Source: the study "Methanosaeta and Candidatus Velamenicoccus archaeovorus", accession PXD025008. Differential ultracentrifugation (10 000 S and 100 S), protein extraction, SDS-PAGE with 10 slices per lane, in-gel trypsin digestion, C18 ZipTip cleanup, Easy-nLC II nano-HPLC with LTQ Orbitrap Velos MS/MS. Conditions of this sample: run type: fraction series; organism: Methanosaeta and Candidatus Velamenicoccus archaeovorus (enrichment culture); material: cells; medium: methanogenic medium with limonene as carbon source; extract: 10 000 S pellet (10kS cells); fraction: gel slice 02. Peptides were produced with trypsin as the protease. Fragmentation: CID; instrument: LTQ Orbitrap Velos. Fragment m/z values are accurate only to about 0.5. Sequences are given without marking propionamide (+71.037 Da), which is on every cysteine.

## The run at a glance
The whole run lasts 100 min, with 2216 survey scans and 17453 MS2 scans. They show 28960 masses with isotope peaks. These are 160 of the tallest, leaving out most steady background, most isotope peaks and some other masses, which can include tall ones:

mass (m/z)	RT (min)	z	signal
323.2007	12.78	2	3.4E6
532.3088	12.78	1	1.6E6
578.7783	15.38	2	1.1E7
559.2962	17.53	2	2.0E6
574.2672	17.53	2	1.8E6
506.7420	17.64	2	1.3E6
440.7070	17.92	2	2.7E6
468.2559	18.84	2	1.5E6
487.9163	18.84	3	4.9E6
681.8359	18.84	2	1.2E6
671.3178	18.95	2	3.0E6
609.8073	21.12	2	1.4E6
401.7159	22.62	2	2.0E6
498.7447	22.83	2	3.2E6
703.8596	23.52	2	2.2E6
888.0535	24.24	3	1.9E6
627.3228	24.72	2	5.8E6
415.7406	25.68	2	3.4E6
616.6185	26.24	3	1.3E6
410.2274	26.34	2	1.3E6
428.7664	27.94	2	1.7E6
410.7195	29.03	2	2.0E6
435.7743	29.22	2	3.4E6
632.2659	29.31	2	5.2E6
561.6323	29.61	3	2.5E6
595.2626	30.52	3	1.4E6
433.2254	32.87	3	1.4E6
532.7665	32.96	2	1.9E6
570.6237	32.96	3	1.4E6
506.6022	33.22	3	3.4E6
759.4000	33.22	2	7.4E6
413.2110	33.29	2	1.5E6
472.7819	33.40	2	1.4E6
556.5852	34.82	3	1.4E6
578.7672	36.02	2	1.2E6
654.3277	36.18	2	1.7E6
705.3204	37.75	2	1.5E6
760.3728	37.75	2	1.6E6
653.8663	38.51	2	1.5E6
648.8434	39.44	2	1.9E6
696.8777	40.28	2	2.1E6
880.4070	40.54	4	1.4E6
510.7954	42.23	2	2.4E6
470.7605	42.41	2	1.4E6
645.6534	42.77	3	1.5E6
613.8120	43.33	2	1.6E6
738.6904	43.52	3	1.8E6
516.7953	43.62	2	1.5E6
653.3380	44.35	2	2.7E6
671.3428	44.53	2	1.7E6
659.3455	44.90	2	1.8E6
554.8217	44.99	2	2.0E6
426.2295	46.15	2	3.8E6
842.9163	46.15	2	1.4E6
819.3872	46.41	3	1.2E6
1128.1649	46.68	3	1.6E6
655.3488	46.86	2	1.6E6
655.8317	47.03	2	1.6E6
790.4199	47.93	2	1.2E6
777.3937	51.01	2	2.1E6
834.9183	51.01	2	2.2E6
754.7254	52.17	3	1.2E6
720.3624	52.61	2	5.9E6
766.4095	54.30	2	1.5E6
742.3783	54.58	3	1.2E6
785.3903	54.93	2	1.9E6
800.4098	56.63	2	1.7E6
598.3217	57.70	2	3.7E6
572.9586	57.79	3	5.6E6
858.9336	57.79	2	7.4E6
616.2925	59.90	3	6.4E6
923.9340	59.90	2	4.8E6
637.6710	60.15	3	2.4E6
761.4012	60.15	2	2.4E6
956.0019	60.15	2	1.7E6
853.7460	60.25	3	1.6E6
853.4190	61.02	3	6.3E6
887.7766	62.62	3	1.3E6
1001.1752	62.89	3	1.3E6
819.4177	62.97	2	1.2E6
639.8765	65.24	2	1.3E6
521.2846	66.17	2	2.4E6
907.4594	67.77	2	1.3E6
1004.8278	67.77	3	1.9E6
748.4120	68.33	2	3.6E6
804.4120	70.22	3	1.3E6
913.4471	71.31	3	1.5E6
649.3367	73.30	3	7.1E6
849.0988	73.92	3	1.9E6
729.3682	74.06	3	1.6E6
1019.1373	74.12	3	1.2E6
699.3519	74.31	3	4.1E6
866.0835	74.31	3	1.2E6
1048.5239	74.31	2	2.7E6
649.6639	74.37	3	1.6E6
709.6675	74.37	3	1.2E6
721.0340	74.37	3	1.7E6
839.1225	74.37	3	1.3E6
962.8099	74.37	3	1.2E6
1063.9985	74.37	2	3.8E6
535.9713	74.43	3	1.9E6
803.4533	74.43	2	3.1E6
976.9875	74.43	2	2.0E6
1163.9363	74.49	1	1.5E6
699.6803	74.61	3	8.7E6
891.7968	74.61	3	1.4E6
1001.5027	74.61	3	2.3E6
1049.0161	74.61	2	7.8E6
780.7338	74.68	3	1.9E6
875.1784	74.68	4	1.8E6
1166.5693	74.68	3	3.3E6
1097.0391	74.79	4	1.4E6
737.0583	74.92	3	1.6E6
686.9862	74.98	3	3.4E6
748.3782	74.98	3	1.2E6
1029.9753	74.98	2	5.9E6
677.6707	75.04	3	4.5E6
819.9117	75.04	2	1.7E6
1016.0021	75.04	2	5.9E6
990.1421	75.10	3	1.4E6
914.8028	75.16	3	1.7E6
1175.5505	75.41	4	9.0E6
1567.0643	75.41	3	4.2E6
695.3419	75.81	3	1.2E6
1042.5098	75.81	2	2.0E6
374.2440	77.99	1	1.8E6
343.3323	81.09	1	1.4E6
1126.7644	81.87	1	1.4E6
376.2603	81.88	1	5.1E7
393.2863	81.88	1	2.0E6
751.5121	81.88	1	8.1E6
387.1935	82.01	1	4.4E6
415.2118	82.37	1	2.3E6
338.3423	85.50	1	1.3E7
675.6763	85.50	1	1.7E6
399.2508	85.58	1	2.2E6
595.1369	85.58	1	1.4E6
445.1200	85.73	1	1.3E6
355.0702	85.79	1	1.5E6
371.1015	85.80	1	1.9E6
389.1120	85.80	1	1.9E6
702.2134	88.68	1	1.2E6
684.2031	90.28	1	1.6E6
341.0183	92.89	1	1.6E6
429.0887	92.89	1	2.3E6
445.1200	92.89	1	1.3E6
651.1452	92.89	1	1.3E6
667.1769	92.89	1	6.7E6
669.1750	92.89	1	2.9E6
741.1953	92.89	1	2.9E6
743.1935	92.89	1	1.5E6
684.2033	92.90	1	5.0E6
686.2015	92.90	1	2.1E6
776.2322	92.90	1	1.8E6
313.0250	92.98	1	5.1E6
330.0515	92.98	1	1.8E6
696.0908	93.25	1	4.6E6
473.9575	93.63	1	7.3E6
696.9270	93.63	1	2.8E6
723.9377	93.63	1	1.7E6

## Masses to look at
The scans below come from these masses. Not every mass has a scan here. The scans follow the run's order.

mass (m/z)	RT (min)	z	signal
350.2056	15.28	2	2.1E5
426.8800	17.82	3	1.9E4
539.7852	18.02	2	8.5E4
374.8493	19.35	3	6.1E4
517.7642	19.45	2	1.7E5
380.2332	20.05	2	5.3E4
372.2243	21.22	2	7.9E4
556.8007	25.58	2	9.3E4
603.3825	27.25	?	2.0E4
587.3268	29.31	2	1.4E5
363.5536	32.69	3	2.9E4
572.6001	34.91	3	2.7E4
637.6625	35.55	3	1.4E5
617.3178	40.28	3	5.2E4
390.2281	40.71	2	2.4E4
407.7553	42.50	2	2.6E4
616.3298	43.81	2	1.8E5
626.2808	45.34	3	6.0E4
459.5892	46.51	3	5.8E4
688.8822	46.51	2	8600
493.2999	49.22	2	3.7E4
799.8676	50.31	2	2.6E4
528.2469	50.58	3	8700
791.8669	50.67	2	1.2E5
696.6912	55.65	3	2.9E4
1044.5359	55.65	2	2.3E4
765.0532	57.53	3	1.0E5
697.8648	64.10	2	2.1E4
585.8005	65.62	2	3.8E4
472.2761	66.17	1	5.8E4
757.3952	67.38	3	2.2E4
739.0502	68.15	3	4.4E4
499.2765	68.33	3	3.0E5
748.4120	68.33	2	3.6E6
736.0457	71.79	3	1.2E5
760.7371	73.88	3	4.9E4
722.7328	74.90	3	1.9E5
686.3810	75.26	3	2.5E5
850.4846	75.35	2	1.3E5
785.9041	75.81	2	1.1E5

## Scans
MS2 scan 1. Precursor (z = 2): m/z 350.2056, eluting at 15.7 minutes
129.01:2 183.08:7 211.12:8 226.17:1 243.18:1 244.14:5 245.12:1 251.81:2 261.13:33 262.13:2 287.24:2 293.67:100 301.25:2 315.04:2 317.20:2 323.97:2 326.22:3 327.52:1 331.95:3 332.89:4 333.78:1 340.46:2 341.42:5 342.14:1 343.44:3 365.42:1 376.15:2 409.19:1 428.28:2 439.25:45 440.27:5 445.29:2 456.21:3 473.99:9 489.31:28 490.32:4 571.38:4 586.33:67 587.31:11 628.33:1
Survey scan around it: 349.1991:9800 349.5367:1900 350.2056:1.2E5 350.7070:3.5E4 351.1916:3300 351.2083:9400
Annotated peaks: p-H2O++ (341.42), y4-NH3 or b5-NH3 (439.25), b5 (456.21), y5 (571.38)
Assignment: AGDVIPK, probable

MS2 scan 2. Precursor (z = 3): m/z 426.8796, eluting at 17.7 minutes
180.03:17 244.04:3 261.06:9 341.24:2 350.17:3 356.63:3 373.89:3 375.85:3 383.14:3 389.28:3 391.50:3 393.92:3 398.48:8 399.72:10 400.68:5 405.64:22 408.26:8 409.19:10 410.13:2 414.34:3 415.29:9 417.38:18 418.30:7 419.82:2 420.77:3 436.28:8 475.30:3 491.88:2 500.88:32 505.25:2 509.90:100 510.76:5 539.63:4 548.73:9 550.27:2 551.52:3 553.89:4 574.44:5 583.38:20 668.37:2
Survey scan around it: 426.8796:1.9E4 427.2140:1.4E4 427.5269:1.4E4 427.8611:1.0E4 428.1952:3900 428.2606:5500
Annotated peaks: b2 (261.06), y6++ (350.17), b3 (408.26), y8++ (436.28), y4 (475.30), y9-H2O++ (500.88), y9++ (509.90), y10++ (583.38)
Assignment: LM[Oxidation]FATSHTQAR, confident

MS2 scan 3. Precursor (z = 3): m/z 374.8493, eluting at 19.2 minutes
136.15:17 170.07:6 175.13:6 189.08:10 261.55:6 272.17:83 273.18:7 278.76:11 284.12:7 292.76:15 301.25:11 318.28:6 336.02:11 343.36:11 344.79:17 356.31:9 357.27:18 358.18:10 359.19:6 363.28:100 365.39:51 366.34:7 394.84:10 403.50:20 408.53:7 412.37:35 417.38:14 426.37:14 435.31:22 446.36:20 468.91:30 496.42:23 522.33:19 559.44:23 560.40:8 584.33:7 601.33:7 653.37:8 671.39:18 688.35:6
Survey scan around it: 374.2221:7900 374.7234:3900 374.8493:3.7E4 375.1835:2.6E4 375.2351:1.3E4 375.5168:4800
Annotated peaks: Y immonium (136.15), y1 (175.13), y4++ (261.55), y2 (272.17), b4++ (301.25), b2 (343.36), b5++ (344.79), b6-H2O++ or y3-H2O (417.38), b6++ (426.37), y3 (435.31), y7++ (468.91), y4 (522.33), b4-NH3 (584.33), b4 (601.33), b5 (688.35)
Assignment: WREESYPR, confident

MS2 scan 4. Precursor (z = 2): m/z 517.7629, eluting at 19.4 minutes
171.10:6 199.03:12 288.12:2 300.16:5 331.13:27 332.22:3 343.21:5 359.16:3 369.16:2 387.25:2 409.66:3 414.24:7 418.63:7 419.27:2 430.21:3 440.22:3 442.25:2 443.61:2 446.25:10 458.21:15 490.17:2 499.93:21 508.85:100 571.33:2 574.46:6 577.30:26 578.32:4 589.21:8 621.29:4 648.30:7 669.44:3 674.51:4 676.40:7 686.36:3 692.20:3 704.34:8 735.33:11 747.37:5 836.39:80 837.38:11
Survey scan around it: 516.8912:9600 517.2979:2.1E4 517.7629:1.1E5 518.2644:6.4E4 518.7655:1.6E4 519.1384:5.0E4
Annotated peaks: a2 (171.10), b2 (199.03), b3 (300.16), y3 (331.13), b4-H2O (369.16), b4 (387.25), y4 (446.25), p-H2O++ (508.85), b6-H2O (571.33), b6 (589.21), y6 (648.30), a7 (676.40), b7-H2O (686.36), b7 (704.34), y7 (735.33), y8 (836.39), y8 13C (837.38)
Assignment: VVTSMADPSK, probable; else VVTSAMDPSK, unlikely

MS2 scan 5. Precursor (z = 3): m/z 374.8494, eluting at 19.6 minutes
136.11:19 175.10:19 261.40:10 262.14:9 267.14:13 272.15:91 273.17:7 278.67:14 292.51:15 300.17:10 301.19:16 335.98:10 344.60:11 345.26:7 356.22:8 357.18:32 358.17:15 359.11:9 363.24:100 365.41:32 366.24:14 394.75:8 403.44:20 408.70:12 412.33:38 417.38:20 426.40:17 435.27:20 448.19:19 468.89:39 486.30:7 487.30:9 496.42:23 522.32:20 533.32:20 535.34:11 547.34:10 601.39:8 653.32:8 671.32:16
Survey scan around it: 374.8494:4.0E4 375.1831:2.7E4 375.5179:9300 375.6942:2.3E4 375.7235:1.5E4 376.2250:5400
Same precursor as scan 3 and at about the same time. Shared peaks include that scan's b4++, b5++, b6++, y1, y2, y3, y4 and y7++.
Annotated peaks: Y immonium (136.11), y1 (175.10), y2 (272.15), b4++ (301.19), b5++ (344.60), b6++ (426.40), y3 (435.27), y7++ (468.89), y4 (522.32), b4 (601.39)
Assignment: WREESYPR, confident

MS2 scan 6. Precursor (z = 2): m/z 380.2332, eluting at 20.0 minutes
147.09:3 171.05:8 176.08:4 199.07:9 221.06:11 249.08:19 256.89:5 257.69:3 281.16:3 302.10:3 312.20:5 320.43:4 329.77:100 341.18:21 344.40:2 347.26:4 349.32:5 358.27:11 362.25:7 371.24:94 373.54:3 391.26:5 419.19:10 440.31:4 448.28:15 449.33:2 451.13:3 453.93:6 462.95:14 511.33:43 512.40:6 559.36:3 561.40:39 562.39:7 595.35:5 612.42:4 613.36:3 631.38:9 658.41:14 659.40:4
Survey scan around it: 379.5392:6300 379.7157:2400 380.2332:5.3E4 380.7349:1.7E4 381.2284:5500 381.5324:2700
Annotated peaks: y1 (147.09), a2 (171.05), b2 (199.07), y5++ (281.16), b3 (312.20), y6++ (329.77), y3 (347.26), p-H2O++ (371.24), y4 (448.28), y4 13C (449.33), y5 (561.40), y5 13C (562.39), b6-H2O (595.35), b6 (613.36), y6 (658.41), y6 13C (659.40)
Assignment: TPLTSIK, confident

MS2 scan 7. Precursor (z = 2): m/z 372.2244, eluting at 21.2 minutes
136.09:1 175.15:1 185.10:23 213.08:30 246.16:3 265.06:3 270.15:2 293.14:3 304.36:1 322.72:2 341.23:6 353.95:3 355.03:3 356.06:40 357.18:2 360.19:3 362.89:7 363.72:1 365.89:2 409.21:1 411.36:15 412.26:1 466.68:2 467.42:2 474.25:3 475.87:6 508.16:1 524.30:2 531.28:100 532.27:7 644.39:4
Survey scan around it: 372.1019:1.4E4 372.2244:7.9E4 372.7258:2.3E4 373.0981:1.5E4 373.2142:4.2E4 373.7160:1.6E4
Annotated peaks: y1 (175.15), a2 (185.10), b2 (213.08), y2 (246.16), b3 (270.15), a4 (341.23), y4 (474.25), y5 (531.28), y5 13C (532.27), y6 (644.39)
Assignment: VLGVEAR, probable

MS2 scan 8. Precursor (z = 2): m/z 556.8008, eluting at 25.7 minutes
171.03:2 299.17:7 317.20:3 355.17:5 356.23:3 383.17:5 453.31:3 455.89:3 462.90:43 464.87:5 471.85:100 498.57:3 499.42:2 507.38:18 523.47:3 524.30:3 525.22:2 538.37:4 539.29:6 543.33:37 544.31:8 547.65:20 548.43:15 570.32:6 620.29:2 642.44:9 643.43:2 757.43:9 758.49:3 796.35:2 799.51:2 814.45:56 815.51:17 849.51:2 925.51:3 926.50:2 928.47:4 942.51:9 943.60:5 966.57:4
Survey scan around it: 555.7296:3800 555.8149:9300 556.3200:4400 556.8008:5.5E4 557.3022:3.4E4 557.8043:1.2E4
Annotated peaks: b2 (171.03), b3 (299.17), y3 (317.20), b4 (356.23), b5-H2O (453.31), y9-H2O++ (462.90), y9++ (471.85), y10++ (507.38), y5 (543.33), y5 13C (544.31), p-H2O++ (547.65), b6 (570.32), y6 (642.44), y6 13C (643.43), y7 (757.43), y7 13C (758.49), y8 (814.45), y8 13C (815.51), y9-NH3 (925.51), y9-NH3 13C (926.50), y9 (942.51), y9 13C (943.60), b10 (966.57)
Assignment: VAQGDVPEGLK, confident

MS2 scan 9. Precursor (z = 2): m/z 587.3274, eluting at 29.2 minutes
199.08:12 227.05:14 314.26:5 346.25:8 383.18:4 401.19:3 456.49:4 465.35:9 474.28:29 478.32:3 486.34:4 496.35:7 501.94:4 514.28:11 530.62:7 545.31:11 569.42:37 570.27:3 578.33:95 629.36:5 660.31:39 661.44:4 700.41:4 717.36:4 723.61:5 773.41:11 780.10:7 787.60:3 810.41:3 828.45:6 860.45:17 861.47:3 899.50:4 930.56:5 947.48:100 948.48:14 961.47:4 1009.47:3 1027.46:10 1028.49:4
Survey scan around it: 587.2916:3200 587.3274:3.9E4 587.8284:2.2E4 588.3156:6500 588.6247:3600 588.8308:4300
Annotated peaks: a2 (199.08), b2 (227.05), b3 (314.26), y3 (346.25), b4-H2O (383.18), b4 (401.19), y9-H2O++ (465.35), y4 (474.28), a5 (486.34), b5-H2O (496.35), b5 (514.28), y5 (545.31), p-H2O++ (578.33), b6 (629.36), y6 (660.31), y6 13C (661.44), b7 (700.41), y7 (773.41), b8-H2O (810.41), b8 (828.45), y8 (860.45), y8 13C (861.47), b9 (899.50), y9 (947.48), y9 13C (948.48), b10-H2O (1009.47), b10 (1027.46), b10 13C (1028.49)
Assignment: LLSSLDAQAQK, confident

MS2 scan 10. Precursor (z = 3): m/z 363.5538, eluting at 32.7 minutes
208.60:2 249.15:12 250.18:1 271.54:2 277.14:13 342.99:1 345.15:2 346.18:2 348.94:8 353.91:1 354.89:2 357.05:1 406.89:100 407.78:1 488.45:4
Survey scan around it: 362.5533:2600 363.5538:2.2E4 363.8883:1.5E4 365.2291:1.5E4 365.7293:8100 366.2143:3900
Annotated peaks: y3++ (208.60), a2 (249.15), b2 (277.14), y7++ (406.89), y8++ (488.45)
Assignment: IYPAIDIKR, probable

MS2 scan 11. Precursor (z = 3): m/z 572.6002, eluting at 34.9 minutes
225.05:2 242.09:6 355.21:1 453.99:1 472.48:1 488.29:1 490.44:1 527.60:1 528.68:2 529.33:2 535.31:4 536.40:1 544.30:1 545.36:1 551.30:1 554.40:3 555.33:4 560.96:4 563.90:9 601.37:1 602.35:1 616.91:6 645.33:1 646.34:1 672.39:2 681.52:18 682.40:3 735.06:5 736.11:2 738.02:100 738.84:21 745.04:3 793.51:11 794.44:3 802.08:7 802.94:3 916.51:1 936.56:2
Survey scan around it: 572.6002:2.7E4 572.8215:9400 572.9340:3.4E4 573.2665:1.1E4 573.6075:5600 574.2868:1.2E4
Annotated peaks: b2 (242.09), y8++ (535.31), y9++ (616.91), y10++ (681.52), y11++ (738.02), y12++ (802.08)
Assignment: IQIEYYSDEDRER, confident

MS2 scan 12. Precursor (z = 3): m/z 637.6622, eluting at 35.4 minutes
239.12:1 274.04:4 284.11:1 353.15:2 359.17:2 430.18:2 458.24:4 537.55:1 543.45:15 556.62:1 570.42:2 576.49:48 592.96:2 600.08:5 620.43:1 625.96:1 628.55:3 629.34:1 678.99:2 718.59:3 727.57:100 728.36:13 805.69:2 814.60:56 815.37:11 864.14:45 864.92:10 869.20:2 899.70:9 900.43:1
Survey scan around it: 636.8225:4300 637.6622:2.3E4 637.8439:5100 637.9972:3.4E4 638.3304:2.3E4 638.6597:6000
Annotated peaks: b4 (458.24), y15+++ (543.45), y16+++ (576.49), y11++ (592.96), y17+++ (600.08), y13++ (678.99), y14-H2O++ (718.59), y14++ or b7 (727.57), y15++ or b8 (814.60), y16++ (864.14), y17++ (899.70)
Assignment: IAVCPTASGLSTHQIADR, confident

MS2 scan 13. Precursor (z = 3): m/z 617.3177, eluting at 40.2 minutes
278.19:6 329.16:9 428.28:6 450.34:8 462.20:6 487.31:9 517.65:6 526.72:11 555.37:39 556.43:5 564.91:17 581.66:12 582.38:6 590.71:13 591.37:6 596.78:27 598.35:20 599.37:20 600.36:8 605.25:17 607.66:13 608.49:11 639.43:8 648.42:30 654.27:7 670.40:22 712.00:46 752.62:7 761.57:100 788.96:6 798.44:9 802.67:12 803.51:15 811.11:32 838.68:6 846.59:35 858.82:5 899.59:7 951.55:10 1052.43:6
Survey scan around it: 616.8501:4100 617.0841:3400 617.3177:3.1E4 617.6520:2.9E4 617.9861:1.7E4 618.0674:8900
Annotated peaks: y5++ (278.19), b4 (329.16), b5 (428.28), y8++ (450.34), b11-H2O++ (517.65), b11++ (526.72), y5 (555.37), y5 13C (556.43), y16+++ (564.91), b12++ (590.71), y17+++ (598.35), b13-H2O++ (639.43), b13++ (648.42), y12++ (654.27), y6 (670.40), y13++ (712.00), y14++ (761.57), b16++ (788.96), y7 (798.44), y15++ (811.11), b17++ (838.68), y16++ (846.59), y8 (899.59), b10 (951.55), b11 (1052.43)
Assignment: GTAVVDGHDVTQDPLAVR, confident

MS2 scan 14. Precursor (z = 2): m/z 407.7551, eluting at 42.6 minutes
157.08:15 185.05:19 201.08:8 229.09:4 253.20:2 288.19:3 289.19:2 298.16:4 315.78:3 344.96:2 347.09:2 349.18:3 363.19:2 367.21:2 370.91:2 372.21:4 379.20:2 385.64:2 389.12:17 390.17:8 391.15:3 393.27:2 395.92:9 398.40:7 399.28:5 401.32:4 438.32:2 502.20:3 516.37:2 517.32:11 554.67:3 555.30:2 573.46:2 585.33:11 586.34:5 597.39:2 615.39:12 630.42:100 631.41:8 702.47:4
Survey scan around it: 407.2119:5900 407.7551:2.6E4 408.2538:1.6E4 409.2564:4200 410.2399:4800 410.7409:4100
Annotated peaks: a2 (157.08), b2 (185.05), y2-NH3 (201.08), b3 (298.16), y6++ (315.78), y7++ (372.21), y5 (517.32), b6 (597.39), y6 (630.42), y6 13C (631.41)
Assignment: ALLDLAAK, confident

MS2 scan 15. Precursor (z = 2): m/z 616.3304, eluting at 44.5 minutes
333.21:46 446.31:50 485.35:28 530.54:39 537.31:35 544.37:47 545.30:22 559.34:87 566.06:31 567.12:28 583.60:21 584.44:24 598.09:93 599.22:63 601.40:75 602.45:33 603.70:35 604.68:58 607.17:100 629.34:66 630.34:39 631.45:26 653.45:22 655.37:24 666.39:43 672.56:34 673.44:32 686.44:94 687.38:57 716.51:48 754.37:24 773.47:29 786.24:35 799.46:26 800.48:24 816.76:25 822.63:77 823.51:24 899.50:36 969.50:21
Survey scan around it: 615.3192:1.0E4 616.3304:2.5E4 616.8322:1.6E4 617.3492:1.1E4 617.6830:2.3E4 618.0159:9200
Annotated peaks: y3 (333.21), y4 (446.31), y5 (559.34), p-H2O++ (607.17), b6-H2O or y6-NH3 (655.37), y6 (672.56), y7 (773.47), b8 (899.50)
Assignment: VDDETILITGR, probable

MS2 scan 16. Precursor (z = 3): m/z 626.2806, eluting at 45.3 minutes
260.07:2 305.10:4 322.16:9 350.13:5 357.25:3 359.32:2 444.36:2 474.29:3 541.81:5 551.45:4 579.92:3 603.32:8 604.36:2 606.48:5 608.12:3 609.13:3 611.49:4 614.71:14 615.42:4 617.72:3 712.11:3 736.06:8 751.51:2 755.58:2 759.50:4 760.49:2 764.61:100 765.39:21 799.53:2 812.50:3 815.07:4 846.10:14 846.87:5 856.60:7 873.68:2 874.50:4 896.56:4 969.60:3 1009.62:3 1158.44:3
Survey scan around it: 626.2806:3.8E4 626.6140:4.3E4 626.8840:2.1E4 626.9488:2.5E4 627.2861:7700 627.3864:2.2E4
Annotated peaks: a2 (322.16), b2 (350.13), y3 (359.32), y4 (474.29), y5 (603.32), y5 13C (604.36), y13++ (736.06), y7 (759.50), y7 13C (760.49), y14++ (764.61), y15++ (846.10), y8 (874.50)
Assignment: WYGGCEHVDGVEDLAR, confident

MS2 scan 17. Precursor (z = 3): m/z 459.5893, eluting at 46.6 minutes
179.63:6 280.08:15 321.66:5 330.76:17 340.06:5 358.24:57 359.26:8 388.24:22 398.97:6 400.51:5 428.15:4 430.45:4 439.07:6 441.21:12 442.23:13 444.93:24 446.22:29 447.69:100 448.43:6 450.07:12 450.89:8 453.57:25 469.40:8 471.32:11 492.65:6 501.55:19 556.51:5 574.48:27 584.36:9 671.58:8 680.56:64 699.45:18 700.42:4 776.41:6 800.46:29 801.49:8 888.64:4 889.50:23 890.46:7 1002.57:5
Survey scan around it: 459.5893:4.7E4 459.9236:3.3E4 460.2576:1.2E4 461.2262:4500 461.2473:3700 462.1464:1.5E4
Annotated peaks: y4++ (179.63), b6-H2O++ (330.76), y4 (358.24), y4 13C (359.26), b7-H2O++ (388.24), b8-H2O++ (444.93), b4-H2O (446.22), y9-H2O++ (448.43), y5 (471.32), b9-H2O++ (501.55), y11++ (574.48), y6 (584.36), y7 (699.45), y7 13C (700.42), b7-NH3 (776.41), y8 (800.46), y8 13C (801.49), b8-NH3 (889.50), b8-NH3 13C (890.46), b9-NH3 (1002.57)
Assignment: QTPHITDLLPGGK, confident

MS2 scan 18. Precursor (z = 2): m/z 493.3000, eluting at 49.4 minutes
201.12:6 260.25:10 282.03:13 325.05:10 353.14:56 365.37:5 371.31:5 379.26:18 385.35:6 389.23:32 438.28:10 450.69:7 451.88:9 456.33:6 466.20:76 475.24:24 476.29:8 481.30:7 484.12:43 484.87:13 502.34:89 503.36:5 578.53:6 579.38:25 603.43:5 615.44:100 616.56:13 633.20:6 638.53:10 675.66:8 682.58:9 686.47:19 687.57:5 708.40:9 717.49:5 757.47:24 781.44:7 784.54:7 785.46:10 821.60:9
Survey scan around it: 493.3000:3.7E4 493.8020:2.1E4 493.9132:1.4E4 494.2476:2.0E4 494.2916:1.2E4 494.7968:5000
Annotated peaks: a2 (201.12), y2 (260.25), b3-H2O (282.03), b4-H2O (353.14), y7++ (379.26), y3 (389.23), a5 (456.33), b5-H2O (466.20), p-H2O++ (484.12), y4 (502.34), y4 13C (503.36), b6-H2O (579.38), y5 (615.44), y5 13C (616.56), y6 (686.47), y6 13C (687.57), b7-H2O (708.40), y7 (757.47)
Assignment: EVAALLEIK, confident

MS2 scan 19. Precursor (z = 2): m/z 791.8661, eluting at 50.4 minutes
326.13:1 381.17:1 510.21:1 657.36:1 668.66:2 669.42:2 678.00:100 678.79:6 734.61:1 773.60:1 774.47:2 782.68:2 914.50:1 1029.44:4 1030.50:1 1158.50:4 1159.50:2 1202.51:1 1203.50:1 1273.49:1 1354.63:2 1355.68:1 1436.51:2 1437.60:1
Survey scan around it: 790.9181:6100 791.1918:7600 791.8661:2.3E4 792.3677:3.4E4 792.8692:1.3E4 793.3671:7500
Annotated peaks: b3 (326.13), y3 (381.17), y4 (510.21), y5 (657.36), b6 (669.42), y11++ (678.00), y8 (1029.44), y8 13C (1030.50), y9 (1158.50), y9 13C (1159.50), b10 (1202.51), b10 13C (1203.50)
Assignment: DLPVEDEQFEAYK, confident

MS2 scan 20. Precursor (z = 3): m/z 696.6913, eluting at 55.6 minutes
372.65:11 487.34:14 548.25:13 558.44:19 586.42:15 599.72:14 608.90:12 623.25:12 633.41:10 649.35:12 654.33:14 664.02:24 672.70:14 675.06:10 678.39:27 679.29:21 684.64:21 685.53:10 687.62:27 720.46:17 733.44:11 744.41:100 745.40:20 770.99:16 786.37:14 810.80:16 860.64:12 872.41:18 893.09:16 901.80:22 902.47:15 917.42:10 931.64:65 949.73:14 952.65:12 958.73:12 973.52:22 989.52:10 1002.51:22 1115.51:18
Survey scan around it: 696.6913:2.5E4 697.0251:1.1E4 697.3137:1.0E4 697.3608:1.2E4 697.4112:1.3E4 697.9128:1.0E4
Annotated peaks: y8++ (487.34), b5 (548.25), b11++ (558.44), b12++ (608.90), b6 (649.35), b13-H2O++ (664.02), y13++ (720.46), y6 (744.41), y6 13C (745.40), y14++ (770.99), y7 (872.41), b17++ or y16-H2O++ (893.09), b9 (931.64), y17++ (958.73), y8 (973.52), b10 (1002.51), b11 (1115.51)
Assignment: TAIFDTPQGAITQPLETER, confident

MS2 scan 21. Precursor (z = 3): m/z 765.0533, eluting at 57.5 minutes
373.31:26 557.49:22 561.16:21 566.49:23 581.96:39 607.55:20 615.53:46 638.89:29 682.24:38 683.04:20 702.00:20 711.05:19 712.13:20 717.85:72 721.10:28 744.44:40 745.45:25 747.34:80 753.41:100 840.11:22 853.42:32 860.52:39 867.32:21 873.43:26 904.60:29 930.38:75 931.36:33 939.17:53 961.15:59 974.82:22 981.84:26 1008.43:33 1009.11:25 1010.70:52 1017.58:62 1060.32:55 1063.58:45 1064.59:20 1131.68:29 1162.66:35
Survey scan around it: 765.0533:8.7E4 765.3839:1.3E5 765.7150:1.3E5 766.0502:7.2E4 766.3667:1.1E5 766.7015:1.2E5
Annotated peaks: y3 (373.31), y10-H2O++ (557.49), y10++ (566.49), b10++ (581.96), y5 (615.53), b11++ (638.89), b12++ (682.24), b13-H2O++ or y18-H2O+++ (702.00), b13++ (711.05), y13-H2O++ (712.13), y13++ (721.10), y6 (744.44), b15++ (840.11), b7 (853.42), y7 (873.43), b16++ (904.60), y8 (930.38), y8 13C (931.36), b17++ (961.15), b18++ (1010.70), y9 (1017.58), b19++ (1060.32), b9 (1063.58), b9 13C (1064.59), y10 (1131.68), b10 (1162.66)
Assignment: ATDIHWEPIVNSGEEEIVVR, confident

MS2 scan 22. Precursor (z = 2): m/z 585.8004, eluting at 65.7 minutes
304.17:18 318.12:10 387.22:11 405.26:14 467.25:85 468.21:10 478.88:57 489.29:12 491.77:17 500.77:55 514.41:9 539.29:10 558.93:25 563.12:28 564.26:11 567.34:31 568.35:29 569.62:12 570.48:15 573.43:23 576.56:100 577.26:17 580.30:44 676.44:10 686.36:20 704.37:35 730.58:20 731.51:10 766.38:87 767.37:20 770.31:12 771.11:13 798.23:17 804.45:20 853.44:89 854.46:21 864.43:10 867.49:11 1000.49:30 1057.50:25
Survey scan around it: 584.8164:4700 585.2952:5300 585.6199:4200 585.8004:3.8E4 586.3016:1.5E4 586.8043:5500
Annotated peaks: y2 (304.17), b3 (318.12), b4-H2O (387.22), b4 (405.26), y3 (467.25), y3 13C (468.21), y7++ (500.77), p-H2O++ (576.56), y4 (580.30), b6-H2O (686.36), b6 (704.37), y5 (766.38), y5 13C (767.37), y6 (853.44), y6 13C (854.46), b7 (867.49), y7 (1000.49), y8 (1057.50)
Assignment: LGFSWLYER, confident

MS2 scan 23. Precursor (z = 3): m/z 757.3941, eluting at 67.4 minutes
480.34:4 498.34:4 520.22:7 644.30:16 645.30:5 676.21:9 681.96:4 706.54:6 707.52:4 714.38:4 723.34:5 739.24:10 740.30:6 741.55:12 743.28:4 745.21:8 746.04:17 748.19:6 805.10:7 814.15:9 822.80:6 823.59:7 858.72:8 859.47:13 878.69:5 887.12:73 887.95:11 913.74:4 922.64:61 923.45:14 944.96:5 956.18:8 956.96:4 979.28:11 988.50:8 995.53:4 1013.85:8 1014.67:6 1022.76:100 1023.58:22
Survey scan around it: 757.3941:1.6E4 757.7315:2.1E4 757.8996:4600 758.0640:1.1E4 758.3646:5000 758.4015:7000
Annotated peaks: b5-H2O (480.34), b5 (498.34), y5 (644.30), y5 13C (645.30), b13++ (706.54), y12++ (741.55), b15++ or y13-H2O++ (814.15), y14++ (858.72), y7 (859.47), y15++ (887.12), y16++ (922.64), y17++ (979.28), y8 (988.50), y18++ (1022.76)
Assignment: LLSIAGAYWHGIETNPMLQR, confident

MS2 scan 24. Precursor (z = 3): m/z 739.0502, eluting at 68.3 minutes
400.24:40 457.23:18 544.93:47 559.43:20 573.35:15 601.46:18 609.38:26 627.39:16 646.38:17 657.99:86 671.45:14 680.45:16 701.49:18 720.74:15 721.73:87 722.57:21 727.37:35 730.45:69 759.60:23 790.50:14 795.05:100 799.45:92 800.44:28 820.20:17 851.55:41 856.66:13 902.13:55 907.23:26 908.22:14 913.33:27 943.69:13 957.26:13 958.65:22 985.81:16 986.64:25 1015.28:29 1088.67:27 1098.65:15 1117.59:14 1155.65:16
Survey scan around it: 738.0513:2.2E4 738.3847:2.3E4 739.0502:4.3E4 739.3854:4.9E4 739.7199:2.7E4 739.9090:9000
Annotated peaks: y7++ (400.24), y8++ (457.23), y10++ (559.43), y5 (573.35), b6-H2O (609.38), b6 (627.39), b7-H2O (680.45), y14++ (759.60), y15++ (795.05), y7 (799.45), y7 13C (800.44), y16++ (851.55), y17++ (902.13), y8 (913.33), y18++ (958.65), y19++ (1015.28), b11 (1098.65), y10 (1117.59), b12 (1155.65)
Assignment: SVLLTIADDGIGFNPEAQQAR, confident

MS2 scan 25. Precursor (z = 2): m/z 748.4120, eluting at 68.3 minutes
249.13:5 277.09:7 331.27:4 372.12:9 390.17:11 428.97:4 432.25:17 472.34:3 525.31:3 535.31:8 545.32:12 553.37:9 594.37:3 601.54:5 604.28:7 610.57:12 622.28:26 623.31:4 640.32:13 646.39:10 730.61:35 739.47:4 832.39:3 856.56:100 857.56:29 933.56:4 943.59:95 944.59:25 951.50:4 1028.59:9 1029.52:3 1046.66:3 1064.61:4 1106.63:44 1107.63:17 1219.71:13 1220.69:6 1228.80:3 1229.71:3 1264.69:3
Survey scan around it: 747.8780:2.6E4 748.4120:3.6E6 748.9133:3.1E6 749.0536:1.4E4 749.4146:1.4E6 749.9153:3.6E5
Annotated peaks: a2 (249.13), b2 (277.09), y3 (331.27), b3-H2O (372.12), b3 (390.17), y8++ (428.97), y4 (432.25), y9++ (472.34), a4 (525.31), b4-H2O (535.31), y5 (545.32), b4 (553.37), y11-H2O++ (601.54), y11++ (610.57), b5-H2O (622.28), b5 (640.32), y6 (646.39), p-H2O++ (739.47), b7-H2O (832.39), y8 (856.56), y8 13C (857.56), b8-H2O (933.56), y9 (943.59), y9 13C (944.59), b8 (951.50), b9-H2O (1046.66), b9 (1064.61), y10 (1106.63), y10 13C (1107.63), y11 (1219.71), y11 13C (1220.69), b11 (1264.69)
Assignment: EFLYSPLTLTVGR, confident

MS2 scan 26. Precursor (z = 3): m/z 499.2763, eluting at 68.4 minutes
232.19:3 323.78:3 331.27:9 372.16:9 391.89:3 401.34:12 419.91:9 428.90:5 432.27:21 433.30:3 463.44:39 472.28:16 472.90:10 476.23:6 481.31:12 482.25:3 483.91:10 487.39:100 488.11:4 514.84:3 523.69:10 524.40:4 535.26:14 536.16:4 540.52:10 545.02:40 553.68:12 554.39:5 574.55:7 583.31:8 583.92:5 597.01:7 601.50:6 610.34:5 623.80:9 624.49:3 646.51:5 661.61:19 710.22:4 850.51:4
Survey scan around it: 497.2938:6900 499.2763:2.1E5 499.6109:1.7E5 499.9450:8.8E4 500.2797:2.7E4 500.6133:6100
The same neutral mass as scan 25, at another charge and at about the same time. The peaks in common include that scan's y3, y4, y6, y8++, y9++ and y11++.
Annotated peaks: y2 (232.19), y6++ (323.78), y3 (331.27), b3-H2O (372.16), y8-H2O++ (419.91), y8++ (428.90), y4 (432.27), y4 13C (433.30), y9-H2O++ (463.44), y9++ (472.28), b8++ (476.23), b4-H2O (535.26), b4-H2O 13C (536.16), y10-H2O++ or y5 (545.02), y10++ (553.68), b10-H2O++ (574.55), b10++ (583.31), y11++ (610.34), b11-H2O++ (623.80), y6 (646.51), b12++ (661.61), b7 (850.51)
Assignment: EFLYSPLTLTVGR, confident

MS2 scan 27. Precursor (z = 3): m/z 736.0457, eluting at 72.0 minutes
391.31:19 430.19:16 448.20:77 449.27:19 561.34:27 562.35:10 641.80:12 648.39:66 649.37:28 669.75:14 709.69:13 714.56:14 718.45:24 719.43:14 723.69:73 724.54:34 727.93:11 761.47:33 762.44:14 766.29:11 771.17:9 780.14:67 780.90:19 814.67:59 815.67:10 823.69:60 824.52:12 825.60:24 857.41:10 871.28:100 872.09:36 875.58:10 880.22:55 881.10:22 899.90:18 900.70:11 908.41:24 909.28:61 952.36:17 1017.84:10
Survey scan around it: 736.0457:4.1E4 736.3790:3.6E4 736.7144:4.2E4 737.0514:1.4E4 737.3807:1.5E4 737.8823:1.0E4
Annotated peaks: y3 (391.31), y4-H2O or a4 (430.19), y4 (448.20), y4 13C (449.27), y5 (561.34), y5 13C (562.35), b11++ or y11++ (641.80), y6 (648.39), y6 13C (649.37), b12-H2O++ (714.56), b12++ (723.69), y7 (761.47), y7 13C (762.44), b13-H2O++ (771.17), b13++ (780.14), b14-H2O++ (814.67), b14++ (823.69), b15++ (880.22), b17++ (952.36)
Assignment: SLQEPEKIIDEYISLGSER, probable

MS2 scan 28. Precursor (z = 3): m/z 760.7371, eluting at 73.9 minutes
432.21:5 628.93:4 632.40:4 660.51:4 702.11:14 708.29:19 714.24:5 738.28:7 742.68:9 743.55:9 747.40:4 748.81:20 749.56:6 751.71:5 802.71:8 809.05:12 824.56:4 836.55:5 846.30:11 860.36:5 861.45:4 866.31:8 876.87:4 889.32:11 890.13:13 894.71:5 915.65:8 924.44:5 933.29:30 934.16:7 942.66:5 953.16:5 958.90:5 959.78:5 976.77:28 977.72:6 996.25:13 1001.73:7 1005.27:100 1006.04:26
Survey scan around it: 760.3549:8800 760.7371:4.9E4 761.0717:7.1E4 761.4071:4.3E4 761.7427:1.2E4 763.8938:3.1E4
Annotated peaks: y4 (432.21), y12++ (628.93), y21+++ (708.29), b16-H2O++ (742.68), y15++ (802.71), b9 (824.56), y8 (836.55), y16++ (846.30), b18++ or y17++ (889.32), y18++ (933.29), y19++ (976.77), y20-H2O++ (996.25), y20++ (1005.27)
Assignment: TGIGSSSSFTVGLLHGLYAVTGR, confident

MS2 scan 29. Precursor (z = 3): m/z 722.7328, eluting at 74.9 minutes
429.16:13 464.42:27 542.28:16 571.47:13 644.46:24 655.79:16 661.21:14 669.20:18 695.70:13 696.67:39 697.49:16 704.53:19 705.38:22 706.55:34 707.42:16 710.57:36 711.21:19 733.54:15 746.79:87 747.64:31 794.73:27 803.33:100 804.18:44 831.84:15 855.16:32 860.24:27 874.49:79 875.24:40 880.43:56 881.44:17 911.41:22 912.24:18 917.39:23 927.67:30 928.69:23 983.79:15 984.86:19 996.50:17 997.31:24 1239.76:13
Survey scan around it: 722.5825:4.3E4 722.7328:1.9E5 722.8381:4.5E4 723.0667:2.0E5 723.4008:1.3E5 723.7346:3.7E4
Annotated peaks: y8++ (464.42), y5 (571.47), b13++ or b6 (669.20), b16++ (855.16), b17++ (911.41), y8 (927.67), y18++ (984.86), b19++ (996.50), b12 (1239.76)
Assignment: VVILDEPTSGLDPMQIIGIR, possible

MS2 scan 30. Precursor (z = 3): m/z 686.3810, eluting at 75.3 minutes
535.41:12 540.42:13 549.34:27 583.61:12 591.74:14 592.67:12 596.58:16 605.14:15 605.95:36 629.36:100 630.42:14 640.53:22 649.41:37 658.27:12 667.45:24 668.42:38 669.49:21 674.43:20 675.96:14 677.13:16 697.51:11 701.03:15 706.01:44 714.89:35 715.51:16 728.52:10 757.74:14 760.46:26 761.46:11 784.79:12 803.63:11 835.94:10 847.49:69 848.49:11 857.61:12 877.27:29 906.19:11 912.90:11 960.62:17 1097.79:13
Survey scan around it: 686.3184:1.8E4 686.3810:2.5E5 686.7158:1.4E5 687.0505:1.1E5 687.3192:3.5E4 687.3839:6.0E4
Annotated peaks: b10++ (549.34), b11++ (605.95), y6 (629.36), y6 13C (630.42), b12-H2O++ (640.53), b12++ (649.41), b13-H2O++ (706.01), b13++ (714.89), y7 (760.46), y7 13C (761.46), y8 (847.49), y8 13C (848.49), b16++ (877.27), b17++ (912.90), y9 (960.62), b10 (1097.79)
Assignment: KDLTQDLLGLLSMPNIASK, probable

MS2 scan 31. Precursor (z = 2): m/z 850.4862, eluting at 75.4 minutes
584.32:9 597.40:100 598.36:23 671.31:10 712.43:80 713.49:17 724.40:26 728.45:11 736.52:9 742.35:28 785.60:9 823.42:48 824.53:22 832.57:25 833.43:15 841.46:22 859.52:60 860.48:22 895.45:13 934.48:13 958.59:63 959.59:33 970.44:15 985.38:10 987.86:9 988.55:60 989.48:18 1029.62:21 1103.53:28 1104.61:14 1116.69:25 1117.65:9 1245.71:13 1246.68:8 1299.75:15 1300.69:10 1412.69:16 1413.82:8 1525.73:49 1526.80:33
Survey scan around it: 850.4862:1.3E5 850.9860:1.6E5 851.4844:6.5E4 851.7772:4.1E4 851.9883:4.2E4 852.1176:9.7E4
Annotated peaks: b5 (584.32), y5 (597.40), y5 13C (598.36), b6 (671.31), y6 (712.43), y6 13C (713.49), b7-H2O (724.40), y13++ (736.52), b7 (742.35), b8-H2O (823.42), b8-H2O 13C (824.53), y7 (859.52), y7 13C (860.48), y8 (958.59), y8 13C (959.59), b9-H2O (970.44), b9 (988.55), b9 13C (989.48), y9 (1029.62), b10 (1103.53), b10 13C (1104.61), y10 (1116.69), y10 13C (1117.65), y11 (1245.71), y11 13C (1246.68), b12 (1299.75), b12 13C (1300.69), b13 (1412.69), b13 13C (1413.82), b14 (1525.73), b14 13C (1526.80)
Assignment: DILLESAVFDPVLIR, confident

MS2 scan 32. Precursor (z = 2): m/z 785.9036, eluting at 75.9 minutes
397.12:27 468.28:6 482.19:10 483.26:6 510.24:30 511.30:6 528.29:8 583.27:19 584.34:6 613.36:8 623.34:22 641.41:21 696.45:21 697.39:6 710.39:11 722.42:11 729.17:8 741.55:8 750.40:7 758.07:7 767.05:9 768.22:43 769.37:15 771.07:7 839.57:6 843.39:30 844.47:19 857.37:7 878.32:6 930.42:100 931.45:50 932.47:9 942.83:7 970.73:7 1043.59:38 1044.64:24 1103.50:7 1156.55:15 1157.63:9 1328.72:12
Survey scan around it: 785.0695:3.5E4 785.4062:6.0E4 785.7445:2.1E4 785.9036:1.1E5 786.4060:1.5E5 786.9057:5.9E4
Annotated peaks: y3 or b4-H2O (397.12), y4 (468.28), b5-H2O (510.24), b5-H2O 13C (511.30), b5 (528.29), y5 (583.27), y5 13C (584.34), a6 (613.36), b6-H2O (623.34), b6 (641.41), y6 (696.45), y6 13C (697.39), b7-H2O (710.39), y7 (843.39), y7 13C (844.47), b8-H2O (857.37), y8 (930.42), y8 13C (931.45), y9 (1043.59), y9 13C (1044.64), b10 (1103.50), y10 or b11-H2O (1156.55), y12 (1328.72)
Assignment: ELGDLLSFLDASYK, confident

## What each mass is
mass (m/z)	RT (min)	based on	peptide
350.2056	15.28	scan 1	AGDVIPK
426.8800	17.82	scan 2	LM[Oxidation]FATSHTQAR
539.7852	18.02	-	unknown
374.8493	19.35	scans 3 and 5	WREESYPR
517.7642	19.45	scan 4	VVTSMADPSK
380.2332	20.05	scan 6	TPLTSIK
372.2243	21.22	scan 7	VLGVEAR
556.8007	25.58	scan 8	VAQGDVPEGLK
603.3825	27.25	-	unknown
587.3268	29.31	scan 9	LLSSLDAQAQK
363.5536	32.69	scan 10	IYPAIDIKR
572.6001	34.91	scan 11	IQIEYYSDEDRER
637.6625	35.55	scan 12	IAVCPTASGLSTHQIADR
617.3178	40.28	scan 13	GTAVVDGHDVTQDPLAVR
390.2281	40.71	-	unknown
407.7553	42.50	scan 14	ALLDLAAK
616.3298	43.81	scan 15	VDDETILITGR
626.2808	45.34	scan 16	WYGGCEHVDGVEDLAR
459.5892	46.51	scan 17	QTPHITDLLPGGK
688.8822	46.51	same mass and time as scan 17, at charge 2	QTPHITDLLPGGK
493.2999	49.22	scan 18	EVAALLEIK
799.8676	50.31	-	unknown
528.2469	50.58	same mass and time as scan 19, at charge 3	DLPVEDEQFEAYK
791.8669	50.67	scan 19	DLPVEDEQFEAYK
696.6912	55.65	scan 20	TAIFDTPQGAITQPLETER
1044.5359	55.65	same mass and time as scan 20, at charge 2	TAIFDTPQGAITQPLETER
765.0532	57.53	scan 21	ATDIHWEPIVNSGEEEIVVR
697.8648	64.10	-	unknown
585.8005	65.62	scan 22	LGFSWLYER
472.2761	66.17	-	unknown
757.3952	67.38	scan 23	LLSIAGAYWHGIETNPMLQR
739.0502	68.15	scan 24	SVLLTIADDGIGFNPEAQQAR
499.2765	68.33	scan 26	EFLYSPLTLTVGR
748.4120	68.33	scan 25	EFLYSPLTLTVGR
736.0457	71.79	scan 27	SLQEPEKIIDEYISLGSER
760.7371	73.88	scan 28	TGIGSSSSFTVGLLHGLYAVTGR
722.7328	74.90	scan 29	VVILDEPTSGLDPMQIIGIR (uncertain)
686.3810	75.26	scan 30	KDLTQDLLGLLSMPNIASK
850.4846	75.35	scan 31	DILLESAVFDPVLIR
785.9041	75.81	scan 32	ELGDLLSFLDASYK